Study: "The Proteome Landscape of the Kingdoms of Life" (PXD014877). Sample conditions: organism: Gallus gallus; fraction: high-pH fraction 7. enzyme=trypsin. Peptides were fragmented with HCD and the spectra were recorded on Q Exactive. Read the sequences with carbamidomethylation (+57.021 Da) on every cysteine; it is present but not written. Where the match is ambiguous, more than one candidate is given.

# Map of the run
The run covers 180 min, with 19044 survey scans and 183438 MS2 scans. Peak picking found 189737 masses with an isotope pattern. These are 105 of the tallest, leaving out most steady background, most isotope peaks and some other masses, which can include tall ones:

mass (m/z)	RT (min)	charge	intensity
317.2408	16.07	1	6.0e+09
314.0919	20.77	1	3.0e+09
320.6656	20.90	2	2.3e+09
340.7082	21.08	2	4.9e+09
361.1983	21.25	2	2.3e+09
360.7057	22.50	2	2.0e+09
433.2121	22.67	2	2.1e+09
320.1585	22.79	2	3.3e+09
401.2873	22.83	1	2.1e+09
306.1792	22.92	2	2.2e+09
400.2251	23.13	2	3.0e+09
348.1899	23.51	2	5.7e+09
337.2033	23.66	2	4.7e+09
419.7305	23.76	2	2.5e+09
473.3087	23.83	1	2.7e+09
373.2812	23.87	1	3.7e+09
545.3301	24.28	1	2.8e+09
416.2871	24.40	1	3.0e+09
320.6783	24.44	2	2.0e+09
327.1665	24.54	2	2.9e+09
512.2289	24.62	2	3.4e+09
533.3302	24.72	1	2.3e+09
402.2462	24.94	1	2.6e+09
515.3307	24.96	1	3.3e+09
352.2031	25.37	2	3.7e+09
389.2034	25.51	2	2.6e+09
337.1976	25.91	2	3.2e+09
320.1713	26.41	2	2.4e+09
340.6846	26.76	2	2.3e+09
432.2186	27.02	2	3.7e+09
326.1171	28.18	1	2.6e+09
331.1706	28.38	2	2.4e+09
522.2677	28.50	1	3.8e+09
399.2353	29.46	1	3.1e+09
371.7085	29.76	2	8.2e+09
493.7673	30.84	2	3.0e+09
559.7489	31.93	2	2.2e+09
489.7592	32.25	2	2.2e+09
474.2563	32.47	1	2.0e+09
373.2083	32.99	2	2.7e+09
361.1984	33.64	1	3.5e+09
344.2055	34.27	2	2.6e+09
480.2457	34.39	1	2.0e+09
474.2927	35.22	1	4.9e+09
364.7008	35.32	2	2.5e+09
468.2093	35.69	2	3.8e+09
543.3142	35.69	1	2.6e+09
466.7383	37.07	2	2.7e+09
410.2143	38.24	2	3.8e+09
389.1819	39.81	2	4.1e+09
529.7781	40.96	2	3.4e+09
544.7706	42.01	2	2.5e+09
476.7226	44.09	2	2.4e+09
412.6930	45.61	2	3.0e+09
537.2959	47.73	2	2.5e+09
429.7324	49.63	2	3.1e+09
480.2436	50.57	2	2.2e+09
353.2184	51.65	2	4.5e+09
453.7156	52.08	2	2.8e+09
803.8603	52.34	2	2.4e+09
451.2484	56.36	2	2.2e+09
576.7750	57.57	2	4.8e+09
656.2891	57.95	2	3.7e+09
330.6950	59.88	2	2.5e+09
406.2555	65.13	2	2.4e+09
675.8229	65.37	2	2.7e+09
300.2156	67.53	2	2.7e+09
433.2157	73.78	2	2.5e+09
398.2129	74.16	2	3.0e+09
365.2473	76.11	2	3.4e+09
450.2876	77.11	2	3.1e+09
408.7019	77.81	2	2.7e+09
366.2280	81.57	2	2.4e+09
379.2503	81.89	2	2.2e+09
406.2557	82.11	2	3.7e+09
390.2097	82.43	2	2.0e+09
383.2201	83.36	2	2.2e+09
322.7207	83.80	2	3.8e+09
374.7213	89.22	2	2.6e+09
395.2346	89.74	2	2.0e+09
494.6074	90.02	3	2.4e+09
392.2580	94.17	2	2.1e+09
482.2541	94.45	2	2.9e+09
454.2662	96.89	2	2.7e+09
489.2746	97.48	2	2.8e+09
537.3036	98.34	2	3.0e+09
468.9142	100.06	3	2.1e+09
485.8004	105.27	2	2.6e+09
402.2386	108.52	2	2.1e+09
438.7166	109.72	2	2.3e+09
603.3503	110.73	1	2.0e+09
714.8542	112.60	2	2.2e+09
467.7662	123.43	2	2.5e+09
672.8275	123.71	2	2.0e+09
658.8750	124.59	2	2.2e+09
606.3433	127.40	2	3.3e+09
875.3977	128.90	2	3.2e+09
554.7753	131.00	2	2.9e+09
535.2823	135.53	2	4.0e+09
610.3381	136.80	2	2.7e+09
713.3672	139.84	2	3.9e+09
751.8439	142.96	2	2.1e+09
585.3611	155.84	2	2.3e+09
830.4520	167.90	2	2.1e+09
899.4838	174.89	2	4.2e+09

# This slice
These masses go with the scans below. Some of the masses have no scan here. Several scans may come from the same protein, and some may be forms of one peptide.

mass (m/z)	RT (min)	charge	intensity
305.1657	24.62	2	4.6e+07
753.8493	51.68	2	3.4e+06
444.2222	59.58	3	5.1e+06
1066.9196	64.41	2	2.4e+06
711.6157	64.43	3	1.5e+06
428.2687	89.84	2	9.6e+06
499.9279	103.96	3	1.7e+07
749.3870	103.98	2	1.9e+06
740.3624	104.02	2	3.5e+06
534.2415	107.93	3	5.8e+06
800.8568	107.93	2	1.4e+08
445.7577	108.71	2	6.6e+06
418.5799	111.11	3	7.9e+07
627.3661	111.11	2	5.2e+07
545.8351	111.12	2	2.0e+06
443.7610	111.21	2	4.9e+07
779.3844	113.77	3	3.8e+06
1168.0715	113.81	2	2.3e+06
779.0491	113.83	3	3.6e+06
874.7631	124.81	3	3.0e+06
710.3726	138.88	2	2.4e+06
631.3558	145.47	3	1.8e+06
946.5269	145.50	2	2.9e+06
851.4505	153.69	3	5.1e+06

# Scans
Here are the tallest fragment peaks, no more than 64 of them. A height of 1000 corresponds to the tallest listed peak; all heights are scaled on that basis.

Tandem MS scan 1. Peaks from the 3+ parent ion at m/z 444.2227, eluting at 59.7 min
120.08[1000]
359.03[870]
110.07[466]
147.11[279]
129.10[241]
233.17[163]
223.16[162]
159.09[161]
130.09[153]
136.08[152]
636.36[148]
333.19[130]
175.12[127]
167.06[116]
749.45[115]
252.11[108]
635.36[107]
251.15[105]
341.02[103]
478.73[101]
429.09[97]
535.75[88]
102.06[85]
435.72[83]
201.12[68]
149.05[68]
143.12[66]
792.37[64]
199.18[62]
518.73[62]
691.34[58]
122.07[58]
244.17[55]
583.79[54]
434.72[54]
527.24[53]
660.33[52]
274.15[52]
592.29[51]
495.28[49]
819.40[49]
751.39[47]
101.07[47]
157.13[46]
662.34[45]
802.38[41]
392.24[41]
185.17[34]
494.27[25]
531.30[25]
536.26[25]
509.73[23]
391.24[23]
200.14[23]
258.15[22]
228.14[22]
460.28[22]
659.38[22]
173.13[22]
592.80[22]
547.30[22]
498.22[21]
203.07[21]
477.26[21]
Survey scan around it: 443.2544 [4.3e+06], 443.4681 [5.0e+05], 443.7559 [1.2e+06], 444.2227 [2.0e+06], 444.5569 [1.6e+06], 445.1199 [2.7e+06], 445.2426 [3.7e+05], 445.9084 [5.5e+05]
Sequences that fit:
1. FLNHQTQEWK (firm, 99%)
From: Phospholipase A2 group XV (PLA2G15, A0A8V0ZSC5)
Fragment ions:
- y1, 147.11
- y2, 333.19
- y5, 691.34
- y6, 819.40
- y7^2, 478.73
- y8^2, 535.75
- y9^2, 592.29
- y1-18, 129.10
- y1-17, 130.09
- y6-17, 802.38
- y8-17^2, 527.24
- y9-17^2, 583.79
- a2, 233.17
- int(LN-28), 200.14
- int(LN), 228.14
- int(NH), 252.11
- immonium Q, 101.07
- immonium E, 102.06
- immonium H, 110.07
- immonium F, 120.08
- immonium W, 159.09

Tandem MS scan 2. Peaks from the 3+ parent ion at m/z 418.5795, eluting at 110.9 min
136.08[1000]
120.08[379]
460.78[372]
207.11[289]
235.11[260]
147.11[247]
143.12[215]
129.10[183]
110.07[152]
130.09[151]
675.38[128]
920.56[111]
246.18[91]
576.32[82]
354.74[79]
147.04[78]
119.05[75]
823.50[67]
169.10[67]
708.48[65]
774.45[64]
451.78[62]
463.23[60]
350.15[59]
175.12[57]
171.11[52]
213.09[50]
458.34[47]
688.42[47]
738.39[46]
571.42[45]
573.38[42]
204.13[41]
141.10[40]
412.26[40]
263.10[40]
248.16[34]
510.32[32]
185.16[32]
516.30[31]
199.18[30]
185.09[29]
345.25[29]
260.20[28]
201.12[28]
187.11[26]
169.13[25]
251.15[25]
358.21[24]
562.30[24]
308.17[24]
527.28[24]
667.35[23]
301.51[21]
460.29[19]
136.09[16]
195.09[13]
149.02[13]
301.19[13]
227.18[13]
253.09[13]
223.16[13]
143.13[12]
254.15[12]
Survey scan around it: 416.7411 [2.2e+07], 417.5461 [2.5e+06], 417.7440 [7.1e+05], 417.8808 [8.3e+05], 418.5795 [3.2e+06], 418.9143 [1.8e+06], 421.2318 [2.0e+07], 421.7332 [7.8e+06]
Sequences that fit:
1. YAVPDHILVVK (firm, 99%)
From: Acetyl-coenzyme A synthetase (ACSS1A, F1NLR1)
Fragment ions:
- y1, 147.11
- y2, 246.18
- y3, 345.25
- y4, 458.34
- y5, 571.42
- y6, 708.48
- y6^2, 354.74
- y7, 823.50
- y7^2, 412.26
- y8, 920.56
- y8^2, 460.78
- y9^2, 510.32
- b2, 235.11
- y1-18, 129.10
- y1-17, 130.09
- y8-18^2, 451.78
- a2, 207.11
- int(AV-28), 143.12
- int(AV), 171.11
- int(PD-28), 185.09
- int(IL-28), 199.18
- int(PD), 213.09
- int(HI-28), 223.16
- int(IL), 227.18
- int(HI), 251.15
- int(DH), 253.09
- int(PDH), 350.15
- int(PDHI), 463.23
- int(PDHIL), 576.32
- int(PDHILV), 675.38
- immonium H, 110.07
- immonium Y, 136.08

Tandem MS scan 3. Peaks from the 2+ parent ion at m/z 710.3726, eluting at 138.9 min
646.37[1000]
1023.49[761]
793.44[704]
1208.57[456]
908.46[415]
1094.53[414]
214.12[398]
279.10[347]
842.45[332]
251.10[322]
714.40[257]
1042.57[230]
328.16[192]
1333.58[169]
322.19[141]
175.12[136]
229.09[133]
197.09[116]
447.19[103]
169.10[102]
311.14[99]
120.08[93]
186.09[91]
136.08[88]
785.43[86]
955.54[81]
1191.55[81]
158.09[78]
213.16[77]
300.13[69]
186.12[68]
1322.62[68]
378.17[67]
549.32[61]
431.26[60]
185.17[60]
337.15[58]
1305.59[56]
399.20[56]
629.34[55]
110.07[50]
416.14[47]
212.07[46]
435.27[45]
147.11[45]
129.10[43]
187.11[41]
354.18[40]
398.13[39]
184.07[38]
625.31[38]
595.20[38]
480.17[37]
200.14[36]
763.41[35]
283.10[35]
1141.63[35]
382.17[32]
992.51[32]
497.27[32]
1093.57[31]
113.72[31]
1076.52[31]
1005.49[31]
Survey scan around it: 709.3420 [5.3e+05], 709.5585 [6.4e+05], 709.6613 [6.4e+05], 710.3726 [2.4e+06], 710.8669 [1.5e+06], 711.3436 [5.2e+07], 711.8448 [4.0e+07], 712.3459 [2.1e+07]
Sequences that fit:
1. DYVSLGAPWGGVAK (good, 90%)
From: Phospholipase A2 group XV (PLA2G15, A0A8V0ZSC5)
Fragment ions:
- y1, 147.11
- y5, 431.26
- y7, 714.40
- y8, 785.43
- y9, 842.45
- y10, 955.54
- y11, 1042.57
- y12, 1141.63
- b2, 279.10
- b3, 378.17
- y1-18, 129.10
- y2-18, 200.14
- b4-18, 447.19
- a2, 251.10
- immonium Y, 136.08
Probable co-eluting peptide: VNNADDFPNLFR (2+, m/z 711.34): y1 175.12, b2 214.12, y2 322.19, b3 328.16, b4 399.20, y3 435.27, y4 549.32, y5 646.37, y6 793.44, y7 908.46, y8 1023.49, y9 1094.53, y10 1208.57, y11 1322.62

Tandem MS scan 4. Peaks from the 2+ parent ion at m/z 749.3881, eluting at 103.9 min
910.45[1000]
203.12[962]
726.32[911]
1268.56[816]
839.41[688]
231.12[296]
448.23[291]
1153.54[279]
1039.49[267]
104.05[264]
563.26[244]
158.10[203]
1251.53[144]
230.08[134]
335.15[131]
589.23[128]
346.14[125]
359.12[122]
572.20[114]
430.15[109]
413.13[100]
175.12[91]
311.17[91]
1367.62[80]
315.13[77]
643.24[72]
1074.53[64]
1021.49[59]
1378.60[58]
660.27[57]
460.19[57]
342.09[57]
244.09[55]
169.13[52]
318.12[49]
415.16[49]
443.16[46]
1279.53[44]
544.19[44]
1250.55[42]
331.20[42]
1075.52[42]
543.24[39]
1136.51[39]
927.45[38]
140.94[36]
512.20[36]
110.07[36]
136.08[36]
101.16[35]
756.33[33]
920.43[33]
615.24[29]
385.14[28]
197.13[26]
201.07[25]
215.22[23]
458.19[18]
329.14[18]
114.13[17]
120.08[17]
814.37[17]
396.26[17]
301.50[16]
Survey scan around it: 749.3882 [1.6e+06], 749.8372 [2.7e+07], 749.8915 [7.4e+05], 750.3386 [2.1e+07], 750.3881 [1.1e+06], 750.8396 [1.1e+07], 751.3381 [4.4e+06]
Sequences that fit:
1. PVNIFLDSNDHVK (tentative, 50%)
2. VERM(ox)NERHVGVR (speculative, 15%)
From: eIF-2-alpha kinase GCN2 (EIF2AK4, A0A8V0ZWC7), if the peptide is right
Fragment ions for the leading candidate:
- y7, 814.37
- y8, 927.45
- y9, 1074.53
- b2, 197.13
- b3, 311.17
- a2, 169.13
- immonium H, 110.07
- immonium F, 120.08

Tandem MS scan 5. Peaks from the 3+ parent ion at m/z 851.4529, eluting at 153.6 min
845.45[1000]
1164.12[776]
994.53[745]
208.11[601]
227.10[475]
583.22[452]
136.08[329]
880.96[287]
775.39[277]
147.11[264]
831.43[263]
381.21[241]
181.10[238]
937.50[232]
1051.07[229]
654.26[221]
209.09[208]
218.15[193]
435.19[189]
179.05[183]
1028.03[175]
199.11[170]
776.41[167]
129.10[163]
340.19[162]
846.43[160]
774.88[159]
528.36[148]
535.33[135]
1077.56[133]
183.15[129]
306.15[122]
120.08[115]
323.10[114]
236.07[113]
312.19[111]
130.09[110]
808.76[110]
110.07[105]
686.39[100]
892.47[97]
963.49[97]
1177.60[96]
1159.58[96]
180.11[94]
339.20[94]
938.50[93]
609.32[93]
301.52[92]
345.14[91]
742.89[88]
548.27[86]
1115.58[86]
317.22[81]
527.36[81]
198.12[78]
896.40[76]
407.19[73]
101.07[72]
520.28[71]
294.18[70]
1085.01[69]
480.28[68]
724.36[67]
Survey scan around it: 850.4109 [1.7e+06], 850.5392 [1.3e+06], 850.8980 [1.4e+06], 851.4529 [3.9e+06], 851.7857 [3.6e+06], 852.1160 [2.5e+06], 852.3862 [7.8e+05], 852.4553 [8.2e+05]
Sequences that fit:
1. QPPEINLVLRPQGLTGDDEVYAK (firm, 99%)
From: eIF-2-alpha kinase GCN2 (EIF2AK4, A0A8V0ZWC7)
Fragment ions:
- y1, 147.11
- y2, 218.15
- y3, 381.21
- y4, 480.28
- y5, 609.32
- y6, 724.36
- y8, 896.40
- y14^2, 774.88
- y15^2, 831.43
- y16^2, 880.96
- y17^2, 937.50
- y18^2, 994.53
- y19^2, 1051.07
- y20^2, 1115.58
- y21^2, 1164.12
- y21^3, 776.41
- y22^3, 808.76
- y1-18, 129.10
- y1-17, 130.09
- b2-18, 208.11
- b2-17, 209.09
- b3-17, 306.15
- b4-17, 435.19
- b5-17, 548.27
- b7-17, 775.39
- b19-18^2, 1028.03
- b20-18^2, 1077.56
- b21-17^2, 1159.58
- a1, 101.07
- a2, 198.12
- precursor-18^3, 845.45
- int(PE-28), 199.11
- int(PE), 227.10
- int(PEI), 340.19
- immonium Y, 136.08

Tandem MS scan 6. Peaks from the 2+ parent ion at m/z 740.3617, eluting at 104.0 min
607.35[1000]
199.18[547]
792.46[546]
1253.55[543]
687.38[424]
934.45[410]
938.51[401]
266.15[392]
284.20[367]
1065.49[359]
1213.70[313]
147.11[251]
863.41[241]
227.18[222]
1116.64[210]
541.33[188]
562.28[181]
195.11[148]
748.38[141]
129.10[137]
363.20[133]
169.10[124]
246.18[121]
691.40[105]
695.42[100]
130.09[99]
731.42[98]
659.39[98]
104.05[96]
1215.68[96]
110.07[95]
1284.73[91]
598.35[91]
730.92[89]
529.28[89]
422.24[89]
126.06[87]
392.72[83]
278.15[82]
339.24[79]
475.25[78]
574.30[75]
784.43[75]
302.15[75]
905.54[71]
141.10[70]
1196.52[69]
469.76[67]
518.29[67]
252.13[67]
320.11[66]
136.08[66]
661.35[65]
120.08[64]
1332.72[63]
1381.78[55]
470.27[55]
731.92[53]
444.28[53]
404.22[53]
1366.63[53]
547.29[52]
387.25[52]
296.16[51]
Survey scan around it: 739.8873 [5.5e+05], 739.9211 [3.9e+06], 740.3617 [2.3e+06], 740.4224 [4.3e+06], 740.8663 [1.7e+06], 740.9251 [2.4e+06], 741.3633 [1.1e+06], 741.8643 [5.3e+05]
Sequences that fit:
1. ILGMMADSVSAQEK (firm, 99%)
From: Zinc finger protein 318 (ZNF318, A0A8V0XP78)
Fragment ions:
- y1, 147.11
- y3, 404.22
- y4, 475.25
- y5, 562.28
- y6, 661.35
- y7, 748.38
- y8, 863.41
- y9, 934.45
- y10, 1065.49
- y11, 1196.52
- y12, 1253.55
- y13, 1366.63
- b2, 227.18
- b3, 284.20
- y1-18, 129.10
- y1-17, 130.09
- a2, 199.18
- int(LGM), 302.15
- int(GMM), 320.11
- immonium M, 104.05

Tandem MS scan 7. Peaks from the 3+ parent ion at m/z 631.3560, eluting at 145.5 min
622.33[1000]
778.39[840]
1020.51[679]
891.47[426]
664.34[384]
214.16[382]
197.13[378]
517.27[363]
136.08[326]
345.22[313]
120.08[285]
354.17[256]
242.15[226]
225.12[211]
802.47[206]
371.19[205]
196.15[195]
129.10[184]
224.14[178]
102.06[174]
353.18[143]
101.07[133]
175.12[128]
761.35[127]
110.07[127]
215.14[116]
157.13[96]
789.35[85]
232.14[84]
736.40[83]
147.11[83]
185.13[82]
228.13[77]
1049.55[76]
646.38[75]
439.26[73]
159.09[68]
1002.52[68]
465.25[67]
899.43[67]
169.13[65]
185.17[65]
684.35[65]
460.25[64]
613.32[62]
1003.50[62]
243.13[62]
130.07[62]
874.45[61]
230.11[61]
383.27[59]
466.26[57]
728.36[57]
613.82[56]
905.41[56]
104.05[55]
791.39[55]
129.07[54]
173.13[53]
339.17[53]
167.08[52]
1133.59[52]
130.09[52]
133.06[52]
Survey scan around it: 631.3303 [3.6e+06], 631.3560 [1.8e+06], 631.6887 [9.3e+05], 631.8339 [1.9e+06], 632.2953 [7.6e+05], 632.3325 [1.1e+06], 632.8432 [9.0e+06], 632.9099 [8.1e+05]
Sequences that fit:
1. GPQTVGPVPSAVGVSIAIDK (tentative, 60%)
From: eIF-2-alpha kinase GCN2 (EIF2AK4, A0A8V0ZWC7), if the peptide is right
Fragment ions:
- y1, 147.11
- y6, 646.38
- y8, 802.47
- b8, 736.40
- y1-18, 129.10
- y1-17, 130.09
- b5-18, 465.25
- immonium Q, 101.07

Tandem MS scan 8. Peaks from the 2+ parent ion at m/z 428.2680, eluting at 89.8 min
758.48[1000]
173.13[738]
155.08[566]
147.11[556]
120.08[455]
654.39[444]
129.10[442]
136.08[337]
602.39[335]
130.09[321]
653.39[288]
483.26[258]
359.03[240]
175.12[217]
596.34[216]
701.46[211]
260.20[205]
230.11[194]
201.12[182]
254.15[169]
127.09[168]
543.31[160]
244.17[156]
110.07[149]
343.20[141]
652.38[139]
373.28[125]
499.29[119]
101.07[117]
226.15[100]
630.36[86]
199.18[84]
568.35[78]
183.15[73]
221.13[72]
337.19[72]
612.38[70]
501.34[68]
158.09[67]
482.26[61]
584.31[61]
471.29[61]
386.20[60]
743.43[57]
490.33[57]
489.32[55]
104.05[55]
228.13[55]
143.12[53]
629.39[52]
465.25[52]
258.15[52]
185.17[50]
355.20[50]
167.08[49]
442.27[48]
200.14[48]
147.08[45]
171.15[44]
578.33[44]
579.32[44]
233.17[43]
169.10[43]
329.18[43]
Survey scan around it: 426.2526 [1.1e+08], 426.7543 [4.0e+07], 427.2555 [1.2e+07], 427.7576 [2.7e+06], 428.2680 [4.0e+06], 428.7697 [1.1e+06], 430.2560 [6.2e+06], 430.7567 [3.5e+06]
Sequences that fit:
1. PGVTQLLK (firm, 99%)
From: eIF-2-alpha kinase GCN2 (EIF2AK4, A0A8V0ZWC7)
Fragment ions:
- y1, 147.11
- y2, 260.20
- y3, 373.28
- y4, 501.34
- y5, 602.39
- y6, 701.46
- y7, 758.48
- b2, 155.08
- b3, 254.15
- b4, 355.20
- b5, 483.26
- b6, 596.34
- y1-18, 129.10
- y1-17, 130.09
- b4-18, 337.19
- b5-18, 465.25
- b6-18, 578.33
- b6-17, 579.32
- a2, 127.09
- a3, 226.15
- int(VT-28), 173.13
- int(VT), 201.12
- int(TQ), 230.11
- int(GVT), 258.15
- int(VTQ), 329.18
- int(TQL), 343.20
- int(GVTQ), 386.20
- int(VTQL), 442.27
- immonium Q, 101.07

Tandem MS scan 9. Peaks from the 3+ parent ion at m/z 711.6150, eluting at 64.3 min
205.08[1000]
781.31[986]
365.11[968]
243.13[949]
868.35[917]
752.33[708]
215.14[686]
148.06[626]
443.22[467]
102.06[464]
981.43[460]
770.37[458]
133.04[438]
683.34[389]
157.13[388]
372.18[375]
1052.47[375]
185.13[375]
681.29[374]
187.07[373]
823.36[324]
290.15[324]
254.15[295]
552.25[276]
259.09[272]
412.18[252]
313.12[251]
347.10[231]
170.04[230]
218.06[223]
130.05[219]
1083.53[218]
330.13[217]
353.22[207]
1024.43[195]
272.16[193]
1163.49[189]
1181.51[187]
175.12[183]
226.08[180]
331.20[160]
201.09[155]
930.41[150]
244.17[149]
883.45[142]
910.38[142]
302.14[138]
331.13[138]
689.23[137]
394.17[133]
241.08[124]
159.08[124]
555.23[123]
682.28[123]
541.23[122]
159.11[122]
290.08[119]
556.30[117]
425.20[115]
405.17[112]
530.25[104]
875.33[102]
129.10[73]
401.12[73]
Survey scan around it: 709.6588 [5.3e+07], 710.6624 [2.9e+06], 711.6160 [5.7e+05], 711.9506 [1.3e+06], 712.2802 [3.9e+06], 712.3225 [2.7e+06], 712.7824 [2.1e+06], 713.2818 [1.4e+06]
Sequences that fit:
1. ENSVCSDTSENSAAEFDDR (firm, 99%)
From: Protein phosphatase 1 regulatory subunit 19 (URI1, A0A8V0ZSX9)
Fragment ions:
- y1, 175.12
- y2, 290.15
- y3, 405.17
- y4, 552.25
- y5, 681.29
- y6, 752.33
- y7, 823.36
- y7^2, 412.18
- y8, 910.38
- y9, 1024.43
- b3, 331.13
- b2-18, 226.08
- b3-18, 313.12
- b8-18, 875.33
- a1, 102.06
- immonium C(cam), 133.04

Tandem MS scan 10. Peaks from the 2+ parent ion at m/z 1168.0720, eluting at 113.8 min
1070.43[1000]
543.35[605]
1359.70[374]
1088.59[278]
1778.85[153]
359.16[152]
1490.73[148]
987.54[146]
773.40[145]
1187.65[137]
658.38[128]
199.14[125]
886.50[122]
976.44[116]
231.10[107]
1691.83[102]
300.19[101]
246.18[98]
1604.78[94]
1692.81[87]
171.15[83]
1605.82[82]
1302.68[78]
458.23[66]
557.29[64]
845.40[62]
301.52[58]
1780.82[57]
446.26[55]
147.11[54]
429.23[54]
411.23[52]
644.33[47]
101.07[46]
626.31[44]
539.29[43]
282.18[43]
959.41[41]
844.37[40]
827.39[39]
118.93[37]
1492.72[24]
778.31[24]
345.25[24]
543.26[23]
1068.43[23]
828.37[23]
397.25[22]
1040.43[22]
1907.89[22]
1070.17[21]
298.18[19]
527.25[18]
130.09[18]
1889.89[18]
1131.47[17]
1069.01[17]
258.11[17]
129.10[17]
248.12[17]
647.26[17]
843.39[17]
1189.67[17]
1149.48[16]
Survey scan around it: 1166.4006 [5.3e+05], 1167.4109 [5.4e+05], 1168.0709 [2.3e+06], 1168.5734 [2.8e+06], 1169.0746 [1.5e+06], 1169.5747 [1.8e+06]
Sequences that fit:
1. VVTEQSSNMGDVTTLDDPTVVK (firm, 99%)
From: Acetyl-coenzyme A synthetase (ACSS1A, F1NLR1)
Fragment ions:
- y1, 147.11
- y2, 246.18
- y3, 345.25
- y5, 543.35
- y6, 658.38
- y7, 773.40
- y8, 886.50
- y9, 987.54
- y10, 1088.59
- y11, 1187.65
- y12, 1302.68
- y13, 1359.70
- y14, 1490.73
- y15, 1604.78
- y16, 1691.83
- y17, 1778.85
- y20^2, 1069.01
- b2, 199.14
- b3, 300.19
- b4, 429.23
- b5, 557.29
- b6, 644.33
- b8, 845.40
- b9, 976.44
- y1-18, 129.10
- y1-17, 130.09
- y18-17, 1889.89
- b3-18, 282.18
- b4-18, 411.23
- b5-18, 539.29
- b6-18, 626.31
- b8-18, 827.39
- b8-17, 828.37
- b9-17, 959.41
- b11-17, 1131.47
- a2, 171.15
- int(TE), 231.10
- int(EQ), 258.11
- int(PTV), 298.18
- int(TEQ), 359.16
- int(PTVV), 397.25
- int(VTEQ), 458.23
- immonium Q, 101.07

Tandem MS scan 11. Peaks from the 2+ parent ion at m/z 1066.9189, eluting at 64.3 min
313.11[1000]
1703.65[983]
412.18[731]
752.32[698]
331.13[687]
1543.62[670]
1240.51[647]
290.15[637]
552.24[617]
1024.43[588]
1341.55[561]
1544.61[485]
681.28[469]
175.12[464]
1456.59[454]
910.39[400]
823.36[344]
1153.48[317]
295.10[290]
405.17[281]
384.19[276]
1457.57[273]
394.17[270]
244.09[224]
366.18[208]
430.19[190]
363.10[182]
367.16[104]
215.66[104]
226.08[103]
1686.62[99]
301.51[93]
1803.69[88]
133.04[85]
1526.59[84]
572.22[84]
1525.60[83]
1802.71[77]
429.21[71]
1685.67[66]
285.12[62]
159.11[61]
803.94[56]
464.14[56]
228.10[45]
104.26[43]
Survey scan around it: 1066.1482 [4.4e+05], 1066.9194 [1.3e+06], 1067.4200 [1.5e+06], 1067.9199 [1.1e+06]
Same neutral mass as scan 9, in a different charge state and at about the same time. Recurring here: that scan's y2, y3, y4, y5, y6, y7, y8 and y9.
Sequences that fit:
1. ENSVCSDTSENSAAEFDDR (firm, 99%)
From: Protein phosphatase 1 regulatory subunit 19 (URI1, A0A8V0ZSX9)
Fragment ions:
- y1, 175.12
- y2, 290.15
- y3, 405.17
- y4, 552.24
- y5, 681.28
- y6, 752.32
- y7, 823.36
- y8, 910.39
- y9, 1024.43
- y10, 1153.48
- y11, 1240.51
- y12, 1341.55
- y13, 1456.59
- y14, 1543.62
- y15, 1703.65
- y16, 1802.71
- b2, 244.09
- b3, 331.13
- b4, 430.19
- y14-18, 1525.60
- y14-17, 1526.59
- y15-17, 1686.62
- b2-18, 226.08
- b3-18, 313.11
- b4-18, 412.18
- b5-18, 572.22
- int(CSD), 363.10
- int(CSDT), 464.14
- immonium C(cam), 133.04

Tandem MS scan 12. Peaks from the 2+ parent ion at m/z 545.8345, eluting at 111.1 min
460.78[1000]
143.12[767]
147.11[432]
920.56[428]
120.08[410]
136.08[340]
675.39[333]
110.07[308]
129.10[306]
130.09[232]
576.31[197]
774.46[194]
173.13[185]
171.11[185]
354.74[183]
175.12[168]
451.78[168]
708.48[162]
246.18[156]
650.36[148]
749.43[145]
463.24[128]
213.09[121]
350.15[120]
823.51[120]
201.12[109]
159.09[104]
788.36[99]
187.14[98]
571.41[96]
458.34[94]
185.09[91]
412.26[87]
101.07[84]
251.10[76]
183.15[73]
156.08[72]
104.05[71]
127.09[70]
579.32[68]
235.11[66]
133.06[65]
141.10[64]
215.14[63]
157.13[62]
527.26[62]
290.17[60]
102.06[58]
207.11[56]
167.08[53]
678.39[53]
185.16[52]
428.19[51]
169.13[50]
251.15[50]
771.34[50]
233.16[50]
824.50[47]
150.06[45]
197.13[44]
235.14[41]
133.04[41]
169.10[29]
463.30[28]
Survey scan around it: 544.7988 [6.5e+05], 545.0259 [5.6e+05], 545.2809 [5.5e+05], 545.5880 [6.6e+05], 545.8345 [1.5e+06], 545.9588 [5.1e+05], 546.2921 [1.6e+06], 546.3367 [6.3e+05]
Against scan 2, the neutral mass is about 163.06 Da lighter. The two peak together, so the shorter may have broken off the longer in the ion source. Shared peaks include scan 2's y4, y5, y6, y6^2, y7, y7^2, y8 and y8^2.
Sequences that fit:
1. AVPDHILVVK (firm, 99%)
From: Acetyl-coenzyme A synthetase (ACSS1A, F1NLR1)
Fragment ions:
- y1, 147.11
- y2, 246.18
- y4, 458.34
- y5, 571.41
- y6, 708.48
- y6^2, 354.74
- y7, 823.51
- y7^2, 412.26
- y8, 920.56
- y8^2, 460.78
- b2, 171.11
- y1-18, 129.10
- y1-17, 130.09
- y8-18^2, 451.78
- a2, 143.12
- int(VP-28), 169.13
- int(PD-28), 185.09
- int(VP), 197.13
- int(PD), 213.09
- int(HI), 251.15
- int(PDH), 350.15
- int(HILV), 463.30
- int(PDHIL), 576.31
- int(PDHILV), 675.39
- immonium H, 110.07

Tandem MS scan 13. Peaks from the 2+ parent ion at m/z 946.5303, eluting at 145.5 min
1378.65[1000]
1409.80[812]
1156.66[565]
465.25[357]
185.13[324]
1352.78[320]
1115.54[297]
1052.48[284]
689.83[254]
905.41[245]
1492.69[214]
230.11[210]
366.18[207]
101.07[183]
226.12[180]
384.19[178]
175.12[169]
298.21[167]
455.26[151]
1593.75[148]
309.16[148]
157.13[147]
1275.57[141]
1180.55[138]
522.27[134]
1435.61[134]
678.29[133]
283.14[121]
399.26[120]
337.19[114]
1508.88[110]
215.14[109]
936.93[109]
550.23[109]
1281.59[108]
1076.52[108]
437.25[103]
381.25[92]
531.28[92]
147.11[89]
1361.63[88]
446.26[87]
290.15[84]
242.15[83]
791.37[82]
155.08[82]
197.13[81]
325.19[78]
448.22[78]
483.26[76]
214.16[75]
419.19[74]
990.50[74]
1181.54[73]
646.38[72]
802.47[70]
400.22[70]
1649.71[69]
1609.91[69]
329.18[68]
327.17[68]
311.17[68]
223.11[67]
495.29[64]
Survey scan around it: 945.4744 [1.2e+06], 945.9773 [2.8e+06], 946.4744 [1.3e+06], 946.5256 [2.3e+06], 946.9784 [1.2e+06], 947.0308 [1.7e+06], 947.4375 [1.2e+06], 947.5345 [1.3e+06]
Sequences that fit:
1. GPQTVGPVPSAVGVSIAIDK (firm, 99%)
From: eIF-2-alpha kinase GCN2 (EIF2AK4, A0A8V0ZWC7)
Fragment ions:
- y1, 147.11
- y4, 446.26
- y6, 646.38
- y8, 802.47
- y12, 1156.66
- y14, 1352.78
- y15, 1409.80
- y16, 1508.88
- y17, 1609.91
- b2, 155.08
- b3, 283.14
- b4, 384.19
- b5, 483.26
- b4-18, 366.18
- b5-18, 465.25
- b6-18, 522.27
- a5, 455.26
- int(PQT-18), 309.16
- int(QTV-18), 311.17
- int(PQT), 327.17
- int(QTV), 329.18
- immonium Q, 101.07
Probable co-eluting peptide: ALITNPTQFNLQMEDR (2+, m/z 945.98): y1 175.12, b2 185.13, y2 290.15, b3 298.21, b4 399.26, y3 419.19, y4 550.23, y5 678.29, y6 791.37, y8 1052.48, y9 1180.55, y10 1281.59, y11 1378.65, y12 1492.69

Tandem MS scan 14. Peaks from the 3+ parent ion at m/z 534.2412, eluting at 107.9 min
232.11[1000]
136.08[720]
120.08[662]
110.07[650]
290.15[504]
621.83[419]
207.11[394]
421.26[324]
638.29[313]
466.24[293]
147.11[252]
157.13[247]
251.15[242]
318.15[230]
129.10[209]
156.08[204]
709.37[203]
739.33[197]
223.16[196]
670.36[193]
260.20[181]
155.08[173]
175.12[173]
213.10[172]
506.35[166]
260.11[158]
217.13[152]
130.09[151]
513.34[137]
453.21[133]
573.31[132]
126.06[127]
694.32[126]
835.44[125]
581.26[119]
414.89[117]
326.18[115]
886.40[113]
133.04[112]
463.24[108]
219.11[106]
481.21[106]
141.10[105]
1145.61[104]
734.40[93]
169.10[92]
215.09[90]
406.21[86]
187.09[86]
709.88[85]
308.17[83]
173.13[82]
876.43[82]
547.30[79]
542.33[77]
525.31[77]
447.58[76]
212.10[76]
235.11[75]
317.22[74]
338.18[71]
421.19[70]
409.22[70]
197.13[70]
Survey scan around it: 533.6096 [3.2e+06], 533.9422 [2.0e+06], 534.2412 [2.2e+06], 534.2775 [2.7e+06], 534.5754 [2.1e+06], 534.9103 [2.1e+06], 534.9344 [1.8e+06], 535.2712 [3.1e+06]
Sequences that fit:
1. AYPGYYFTGDGAYR (firm, 99%)
From: Acetyl-coenzyme A synthetase (ACSS1A, F1NLR1)
Fragment ions:
- y1, 175.12
- y2, 338.18
- y3, 409.22
- y4, 466.24
- y6, 638.29
- y7, 739.33
- y8, 886.40
- b2, 235.11
- a2, 207.11
- int(YPG), 318.15
- int(YPGY), 481.21
- immonium F, 120.08
- immonium Y, 136.08

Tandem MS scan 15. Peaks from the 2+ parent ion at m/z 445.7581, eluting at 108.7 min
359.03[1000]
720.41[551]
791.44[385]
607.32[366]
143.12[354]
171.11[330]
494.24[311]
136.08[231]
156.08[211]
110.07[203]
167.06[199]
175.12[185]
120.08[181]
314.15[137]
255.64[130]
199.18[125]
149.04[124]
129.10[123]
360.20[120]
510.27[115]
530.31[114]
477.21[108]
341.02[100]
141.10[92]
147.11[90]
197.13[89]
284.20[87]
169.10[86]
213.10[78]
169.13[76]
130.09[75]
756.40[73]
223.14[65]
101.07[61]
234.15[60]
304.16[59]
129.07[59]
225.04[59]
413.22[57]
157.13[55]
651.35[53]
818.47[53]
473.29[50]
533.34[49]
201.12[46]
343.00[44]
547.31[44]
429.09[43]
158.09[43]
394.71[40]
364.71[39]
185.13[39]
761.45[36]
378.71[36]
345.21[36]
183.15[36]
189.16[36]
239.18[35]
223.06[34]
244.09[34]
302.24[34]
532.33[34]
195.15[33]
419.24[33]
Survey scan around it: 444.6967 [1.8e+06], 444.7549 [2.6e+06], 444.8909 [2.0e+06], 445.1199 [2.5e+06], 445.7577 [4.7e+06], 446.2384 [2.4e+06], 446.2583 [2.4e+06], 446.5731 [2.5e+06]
Sequences that fit:
1. VALIW(kyn)ER (good, 90%)
From: Acetyl-coenzyme A synthetase (ACSS1A, F1NLR1)
Fragment ions:
- y1, 175.12
- y2, 304.16
- y3, 494.24
- y4, 607.32
- y5, 720.41
- y6, 791.44
- b2, 171.11
- b3, 284.20
- y1-17, 158.09
- y3-17, 477.21
- a2, 143.12

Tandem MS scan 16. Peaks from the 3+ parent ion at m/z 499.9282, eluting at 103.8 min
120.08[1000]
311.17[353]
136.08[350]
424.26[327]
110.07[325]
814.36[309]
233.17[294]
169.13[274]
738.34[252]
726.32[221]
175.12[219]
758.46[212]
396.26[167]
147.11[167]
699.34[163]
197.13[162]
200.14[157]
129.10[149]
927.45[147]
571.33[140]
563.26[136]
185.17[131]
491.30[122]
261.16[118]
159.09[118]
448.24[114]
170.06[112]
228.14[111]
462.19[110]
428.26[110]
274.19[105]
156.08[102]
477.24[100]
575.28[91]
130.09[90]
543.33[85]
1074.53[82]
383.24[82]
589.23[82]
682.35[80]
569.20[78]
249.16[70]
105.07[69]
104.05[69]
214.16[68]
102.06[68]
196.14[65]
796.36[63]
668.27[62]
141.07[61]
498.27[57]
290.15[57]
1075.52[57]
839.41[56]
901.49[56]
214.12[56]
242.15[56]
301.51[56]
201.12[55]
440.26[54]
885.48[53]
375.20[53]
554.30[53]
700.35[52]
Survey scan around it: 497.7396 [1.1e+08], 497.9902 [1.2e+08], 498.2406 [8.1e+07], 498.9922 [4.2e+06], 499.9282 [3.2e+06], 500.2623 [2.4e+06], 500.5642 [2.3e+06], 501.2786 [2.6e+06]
Sequences that fit:
1. PVNIFLDSNDHVK (firm, 99%)
From: eIF-2-alpha kinase GCN2 (EIF2AK4, A0A8V0ZWC7)
Fragment ions:
- y1, 147.11
- y3, 383.24
- y4, 498.27
- y6, 699.34
- y7, 814.36
- y8, 927.45
- y9, 1074.53
- b2, 197.13
- b3, 311.17
- b4, 424.26
- b5, 571.33
- y1-18, 129.10
- y1-17, 130.09
- y7-18, 796.36
- b5-17, 554.30
- a2, 169.13
- a4, 396.26
- int(NI-28), 200.14
- int(VN), 214.12
- int(NI), 228.14
- int(IF-28), 233.17
- int(IF), 261.16
- int(NIF), 375.20
- immonium H, 110.07
- immonium F, 120.08

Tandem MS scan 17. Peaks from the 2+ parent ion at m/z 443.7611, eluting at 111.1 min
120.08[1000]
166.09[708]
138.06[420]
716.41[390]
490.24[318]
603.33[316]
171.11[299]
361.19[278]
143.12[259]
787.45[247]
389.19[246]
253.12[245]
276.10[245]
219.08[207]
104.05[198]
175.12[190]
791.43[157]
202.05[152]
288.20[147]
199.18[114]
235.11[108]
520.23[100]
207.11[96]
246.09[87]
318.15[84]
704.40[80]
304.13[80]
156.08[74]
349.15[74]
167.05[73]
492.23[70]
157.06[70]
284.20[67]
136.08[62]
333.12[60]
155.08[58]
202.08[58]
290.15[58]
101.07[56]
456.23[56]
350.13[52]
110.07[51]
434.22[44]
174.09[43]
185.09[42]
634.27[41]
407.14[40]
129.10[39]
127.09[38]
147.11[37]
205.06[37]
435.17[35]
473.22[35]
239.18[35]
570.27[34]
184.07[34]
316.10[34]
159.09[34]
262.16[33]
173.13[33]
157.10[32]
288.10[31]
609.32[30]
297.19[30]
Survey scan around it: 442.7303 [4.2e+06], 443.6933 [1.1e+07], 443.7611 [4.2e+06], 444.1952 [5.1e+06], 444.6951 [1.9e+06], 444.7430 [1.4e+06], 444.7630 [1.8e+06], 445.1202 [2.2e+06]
Relative to scan 15, this peptide measures about 3.99 Da lighter. The peaks in common include scan 15's b2, b3 and y1. Shifted by that mass: scan 15's y3 to 490.24, y4 to 603.33, y5 to 716.41, y6 to 787.45.
Sequences that fit:
1. VALIWER (good, 90%)
2. AVLLEWR (speculative, 5%)
From: Acetyl-coenzyme A synthetase (ACSS1A, F1NLR1)
Fragment ions for the leading candidate:
- y1, 175.12
- y3, 490.24
- y4, 603.33
- y5, 716.41
- y6, 787.45
- b2, 171.11
- b3, 284.20
- y3-17, 473.22
- a2, 143.12
- immonium W, 159.09

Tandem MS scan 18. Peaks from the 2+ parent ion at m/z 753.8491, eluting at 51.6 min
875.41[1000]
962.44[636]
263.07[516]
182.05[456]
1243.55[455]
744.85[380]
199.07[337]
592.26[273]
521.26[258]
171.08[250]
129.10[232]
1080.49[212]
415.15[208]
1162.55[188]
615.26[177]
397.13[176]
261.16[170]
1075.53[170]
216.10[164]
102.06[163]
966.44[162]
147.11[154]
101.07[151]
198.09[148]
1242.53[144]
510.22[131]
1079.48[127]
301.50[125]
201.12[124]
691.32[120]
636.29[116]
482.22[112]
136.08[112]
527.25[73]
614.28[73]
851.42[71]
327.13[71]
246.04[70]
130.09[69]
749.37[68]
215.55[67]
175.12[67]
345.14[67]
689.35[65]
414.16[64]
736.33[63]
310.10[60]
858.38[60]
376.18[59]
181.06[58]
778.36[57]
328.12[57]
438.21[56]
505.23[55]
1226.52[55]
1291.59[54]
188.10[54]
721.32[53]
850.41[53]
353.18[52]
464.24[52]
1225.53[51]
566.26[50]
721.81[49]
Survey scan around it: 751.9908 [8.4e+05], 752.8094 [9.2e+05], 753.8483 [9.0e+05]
Sequences that fit:
1. QSESLSPSVSEDNK (firm, 99%)
From: Zinc finger protein 318 (ZNF318, A0A8V0XP78)
Fragment ions:
- y1, 147.11
- y2, 261.16
- y3, 376.18
- y4, 505.23
- y5, 592.26
- y6, 691.32
- y7, 778.36
- y8, 875.41
- y8^2, 438.21
- y9, 962.44
- y10, 1075.53
- y11, 1162.55
- b2, 216.10
- b3, 345.14
- y1-18, 129.10
- y1-17, 130.09
- y8-17, 858.38
- b2-18, 198.09
- b2-17, 199.07
- b3-18, 327.13
- b3-17, 328.12
- b4-18, 414.16
- b4-17, 415.15
- b5-18, 527.25
- b6-18, 614.28
- b6-17, 615.26
- a1, 101.07
- a2, 188.10
- precursor-18^2, 744.85
- int(SL), 201.12
- immonium E, 102.06

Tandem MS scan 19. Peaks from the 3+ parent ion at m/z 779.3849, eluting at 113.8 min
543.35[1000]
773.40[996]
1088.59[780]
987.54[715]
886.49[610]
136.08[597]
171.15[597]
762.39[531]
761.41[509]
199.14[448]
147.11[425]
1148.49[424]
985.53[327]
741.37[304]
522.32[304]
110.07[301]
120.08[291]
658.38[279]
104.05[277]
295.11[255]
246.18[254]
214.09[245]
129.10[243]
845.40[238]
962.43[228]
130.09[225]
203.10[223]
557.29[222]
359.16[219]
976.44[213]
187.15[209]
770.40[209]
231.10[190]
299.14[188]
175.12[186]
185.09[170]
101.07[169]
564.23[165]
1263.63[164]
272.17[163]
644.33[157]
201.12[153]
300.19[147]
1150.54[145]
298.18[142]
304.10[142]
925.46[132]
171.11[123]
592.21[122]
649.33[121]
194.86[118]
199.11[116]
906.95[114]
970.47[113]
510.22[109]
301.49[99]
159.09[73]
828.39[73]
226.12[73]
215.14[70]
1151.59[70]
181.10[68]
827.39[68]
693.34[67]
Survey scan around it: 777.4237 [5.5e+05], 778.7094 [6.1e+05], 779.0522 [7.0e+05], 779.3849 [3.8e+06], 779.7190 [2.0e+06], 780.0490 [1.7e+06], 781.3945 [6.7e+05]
Sequences that fit:
1. VVTEQSSNMGDVTTLDDPTVVK picked at isotope +1 (firm, 99%)
From: Acetyl-coenzyme A synthetase (ACSS1A, F1NLR1)
Fragment ions:
- y1, 147.11
- y2, 246.18
- y5, 543.35
- y6, 658.38
- y7, 773.40
- y8, 886.49
- y9, 987.54
- y10, 1088.59
- b2, 199.14
- b3, 300.19
- b5, 557.29
- b6, 644.33
- b8, 845.40
- b9, 976.44
- b11, 1148.49
- y1-18, 129.10
- y1-17, 130.09
- y4-17^2, 215.14
- b8-18, 827.39
- b8-17, 828.39
- a2, 171.15
- int(PT-28), 171.11
- int(PT-18), 181.10
- int(TT-18), 185.09
- int(PT), 199.11
- int(VT), 201.12
- int(TT), 203.10
- int(TE), 231.10
- int(PTV), 298.18
- int(MGD), 304.10
- int(TEQ), 359.16
- immonium Q, 101.07
- immonium M, 104.05

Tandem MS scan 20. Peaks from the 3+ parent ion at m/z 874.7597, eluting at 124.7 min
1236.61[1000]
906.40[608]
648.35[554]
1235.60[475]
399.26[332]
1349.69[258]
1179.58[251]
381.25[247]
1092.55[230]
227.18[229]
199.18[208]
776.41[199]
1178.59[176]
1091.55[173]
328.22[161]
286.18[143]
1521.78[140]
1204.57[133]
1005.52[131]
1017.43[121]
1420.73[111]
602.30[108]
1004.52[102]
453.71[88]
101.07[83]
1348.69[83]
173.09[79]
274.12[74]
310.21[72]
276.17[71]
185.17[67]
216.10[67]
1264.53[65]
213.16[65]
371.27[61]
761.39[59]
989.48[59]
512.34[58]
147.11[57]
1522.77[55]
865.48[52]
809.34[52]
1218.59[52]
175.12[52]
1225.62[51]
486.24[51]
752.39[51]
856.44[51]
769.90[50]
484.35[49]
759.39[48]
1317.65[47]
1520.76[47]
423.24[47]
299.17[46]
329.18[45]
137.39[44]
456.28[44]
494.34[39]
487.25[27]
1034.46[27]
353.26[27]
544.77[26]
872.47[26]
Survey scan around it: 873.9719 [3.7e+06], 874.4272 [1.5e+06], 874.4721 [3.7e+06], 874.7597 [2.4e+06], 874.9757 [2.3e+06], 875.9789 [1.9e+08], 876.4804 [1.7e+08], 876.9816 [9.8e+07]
Sequences that fit:
1. LCTQVSQTAVSQLGLQPSNNDTMK picked at isotope +2 (tentative, 60%)
2. LCTQVSQTAVSQ(deam)LGLQPSNNDTMK picked at isotope +1 (speculative, 30%)
From: Zinc finger protein 318 (ZNF318, A0A8V0XP78)
Fragment ions for the leading candidate:
- y1, 147.11
- y7, 809.34
- y8, 906.40
- y8^2, 453.71
- y9, 1034.46
- y11, 1204.57
- y12, 1317.65
- b2, 274.12
- b5, 602.30
- b9, 989.48
- y9-17, 1017.43
- immonium Q, 101.07

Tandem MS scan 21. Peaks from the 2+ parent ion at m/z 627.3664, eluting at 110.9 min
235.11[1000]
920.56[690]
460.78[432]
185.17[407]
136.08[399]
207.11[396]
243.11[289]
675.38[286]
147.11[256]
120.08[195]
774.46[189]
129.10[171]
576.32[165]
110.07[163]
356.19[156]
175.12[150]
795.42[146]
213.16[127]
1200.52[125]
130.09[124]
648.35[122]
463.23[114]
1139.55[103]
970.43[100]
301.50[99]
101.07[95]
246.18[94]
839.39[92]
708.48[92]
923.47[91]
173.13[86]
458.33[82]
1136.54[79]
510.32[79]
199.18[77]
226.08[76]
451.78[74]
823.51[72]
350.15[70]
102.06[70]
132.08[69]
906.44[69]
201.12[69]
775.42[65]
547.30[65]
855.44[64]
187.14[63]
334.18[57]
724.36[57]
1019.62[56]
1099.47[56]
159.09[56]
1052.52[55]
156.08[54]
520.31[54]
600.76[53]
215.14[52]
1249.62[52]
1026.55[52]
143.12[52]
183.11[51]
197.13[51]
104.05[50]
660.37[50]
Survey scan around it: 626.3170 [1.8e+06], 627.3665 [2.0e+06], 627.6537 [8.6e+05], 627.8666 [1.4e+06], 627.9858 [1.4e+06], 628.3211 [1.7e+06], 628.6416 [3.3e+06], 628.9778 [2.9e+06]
Same neutral mass as scan 2, in a different charge state and at about the same time. The peaks in common include scan 2's y1, y2, y4, y6, y7, y8, y8^2 and y9^2.
Sequences that fit:
1. YAVPDHILVVK (firm, 99%)
From: Acetyl-coenzyme A synthetase (ACSS1A, F1NLR1)
Fragment ions:
- y1, 147.11
- y2, 246.18
- y4, 458.33
- y6, 708.48
- y7, 823.51
- y8, 920.56
- y8^2, 460.78
- y9^2, 510.32
- b2, 235.11
- b3, 334.18
- y1-18, 129.10
- y1-17, 130.09
- y8-18^2, 451.78
- a2, 207.11
- int(LV-28), 185.17
- int(VP), 197.13
- int(LV), 213.16
- int(PDH), 350.15
- int(PDHI), 463.23
- int(PDHIL), 576.32
- int(PDHILV), 675.38
- immonium H, 110.07
- immonium Y, 136.08

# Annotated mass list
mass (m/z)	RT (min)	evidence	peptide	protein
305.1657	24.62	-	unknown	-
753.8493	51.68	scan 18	QSESLSPSVSEDNK	ZNF318
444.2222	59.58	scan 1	FLNHQTQEWK	PLA2G15
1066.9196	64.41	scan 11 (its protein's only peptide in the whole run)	ENSVCSDTSENSAAEFDDR	URI1 (rests on one peptide)
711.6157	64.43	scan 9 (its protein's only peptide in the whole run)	ENSVCSDTSENSAAEFDDR	URI1 (rests on one peptide)
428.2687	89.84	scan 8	PGVTQLLK	EIF2AK4
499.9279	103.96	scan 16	PVNIFLDSNDHVK	EIF2AK4
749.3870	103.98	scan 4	PVNIFLDSNDHVK (only a guess)	EIF2AK4, if the peptide is right
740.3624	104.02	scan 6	ILGMMADSVSAQEK	ZNF318
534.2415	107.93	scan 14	AYPGYYFTGDGAYR	ACSS1A
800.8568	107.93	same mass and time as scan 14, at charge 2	AYPGYYFTGDGAYR	ACSS1A
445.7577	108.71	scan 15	VALIW(kyn)ER	ACSS1A
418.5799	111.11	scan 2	YAVPDHILVVK	ACSS1A
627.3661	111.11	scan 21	YAVPDHILVVK	ACSS1A
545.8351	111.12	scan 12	AVPDHILVVK	ACSS1A
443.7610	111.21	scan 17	VALIWER	ACSS1A
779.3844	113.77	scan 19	VVTEQSSNMGDVTTLDDPTVVK picked at isotope +1	ACSS1A
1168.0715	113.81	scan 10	VVTEQSSNMGDVTTLDDPTVVK	ACSS1A
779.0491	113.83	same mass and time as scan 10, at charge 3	VVTEQSSNMGDVTTLDDPTVVK	ACSS1A
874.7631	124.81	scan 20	LCTQVSQTAVSQLGLQPSNNDTMK picked at isotope +2 (uncertain)	ZNF318
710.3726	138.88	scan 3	DYVSLGAPWGGVAK	PLA2G15
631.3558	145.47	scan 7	GPQTVGPVPSAVGVSIAIDK (uncertain)	EIF2AK4, if the peptide is right
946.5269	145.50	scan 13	GPQTVGPVPSAVGVSIAIDK	EIF2AK4
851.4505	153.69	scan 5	QPPEINLVLRPQGLTGDDEVYAK	EIF2AK4

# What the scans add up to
- Scans 1 and 3: 2 peptides of Phospholipase A2 group XV (PLA2G15, A0A8V0ZSC5). These scans cover residues 210-219 and 225-238 of its 415 residues.
- Scans 2, 10, 12, 14, 15, 17, 19 and 21: 5 peptides of Acetyl-coenzyme A synthetase (ACSS1A, F1NLR1). These scans cover residues 103-109, 501-514, 600-610 and 628-649 of its 665 residues.
- Scans 5, 8, 13 and 16: 4 peptides of eIF-2-alpha kinase GCN2 (EIF2AK4, A0A8V0ZWC7). These scans cover residues 53-75, 824-836, 1241-1248 and 1320-1339 of its 1606 residues. Scans 4 and 7 may belong here too.
- Scans 6, 18 and 20: 3 peptides of Zinc finger protein 318 (ZNF318, A0A8V0XP78). These scans cover residues 496-509, 2011-2024 and 2124-2147 of its 2254 residues.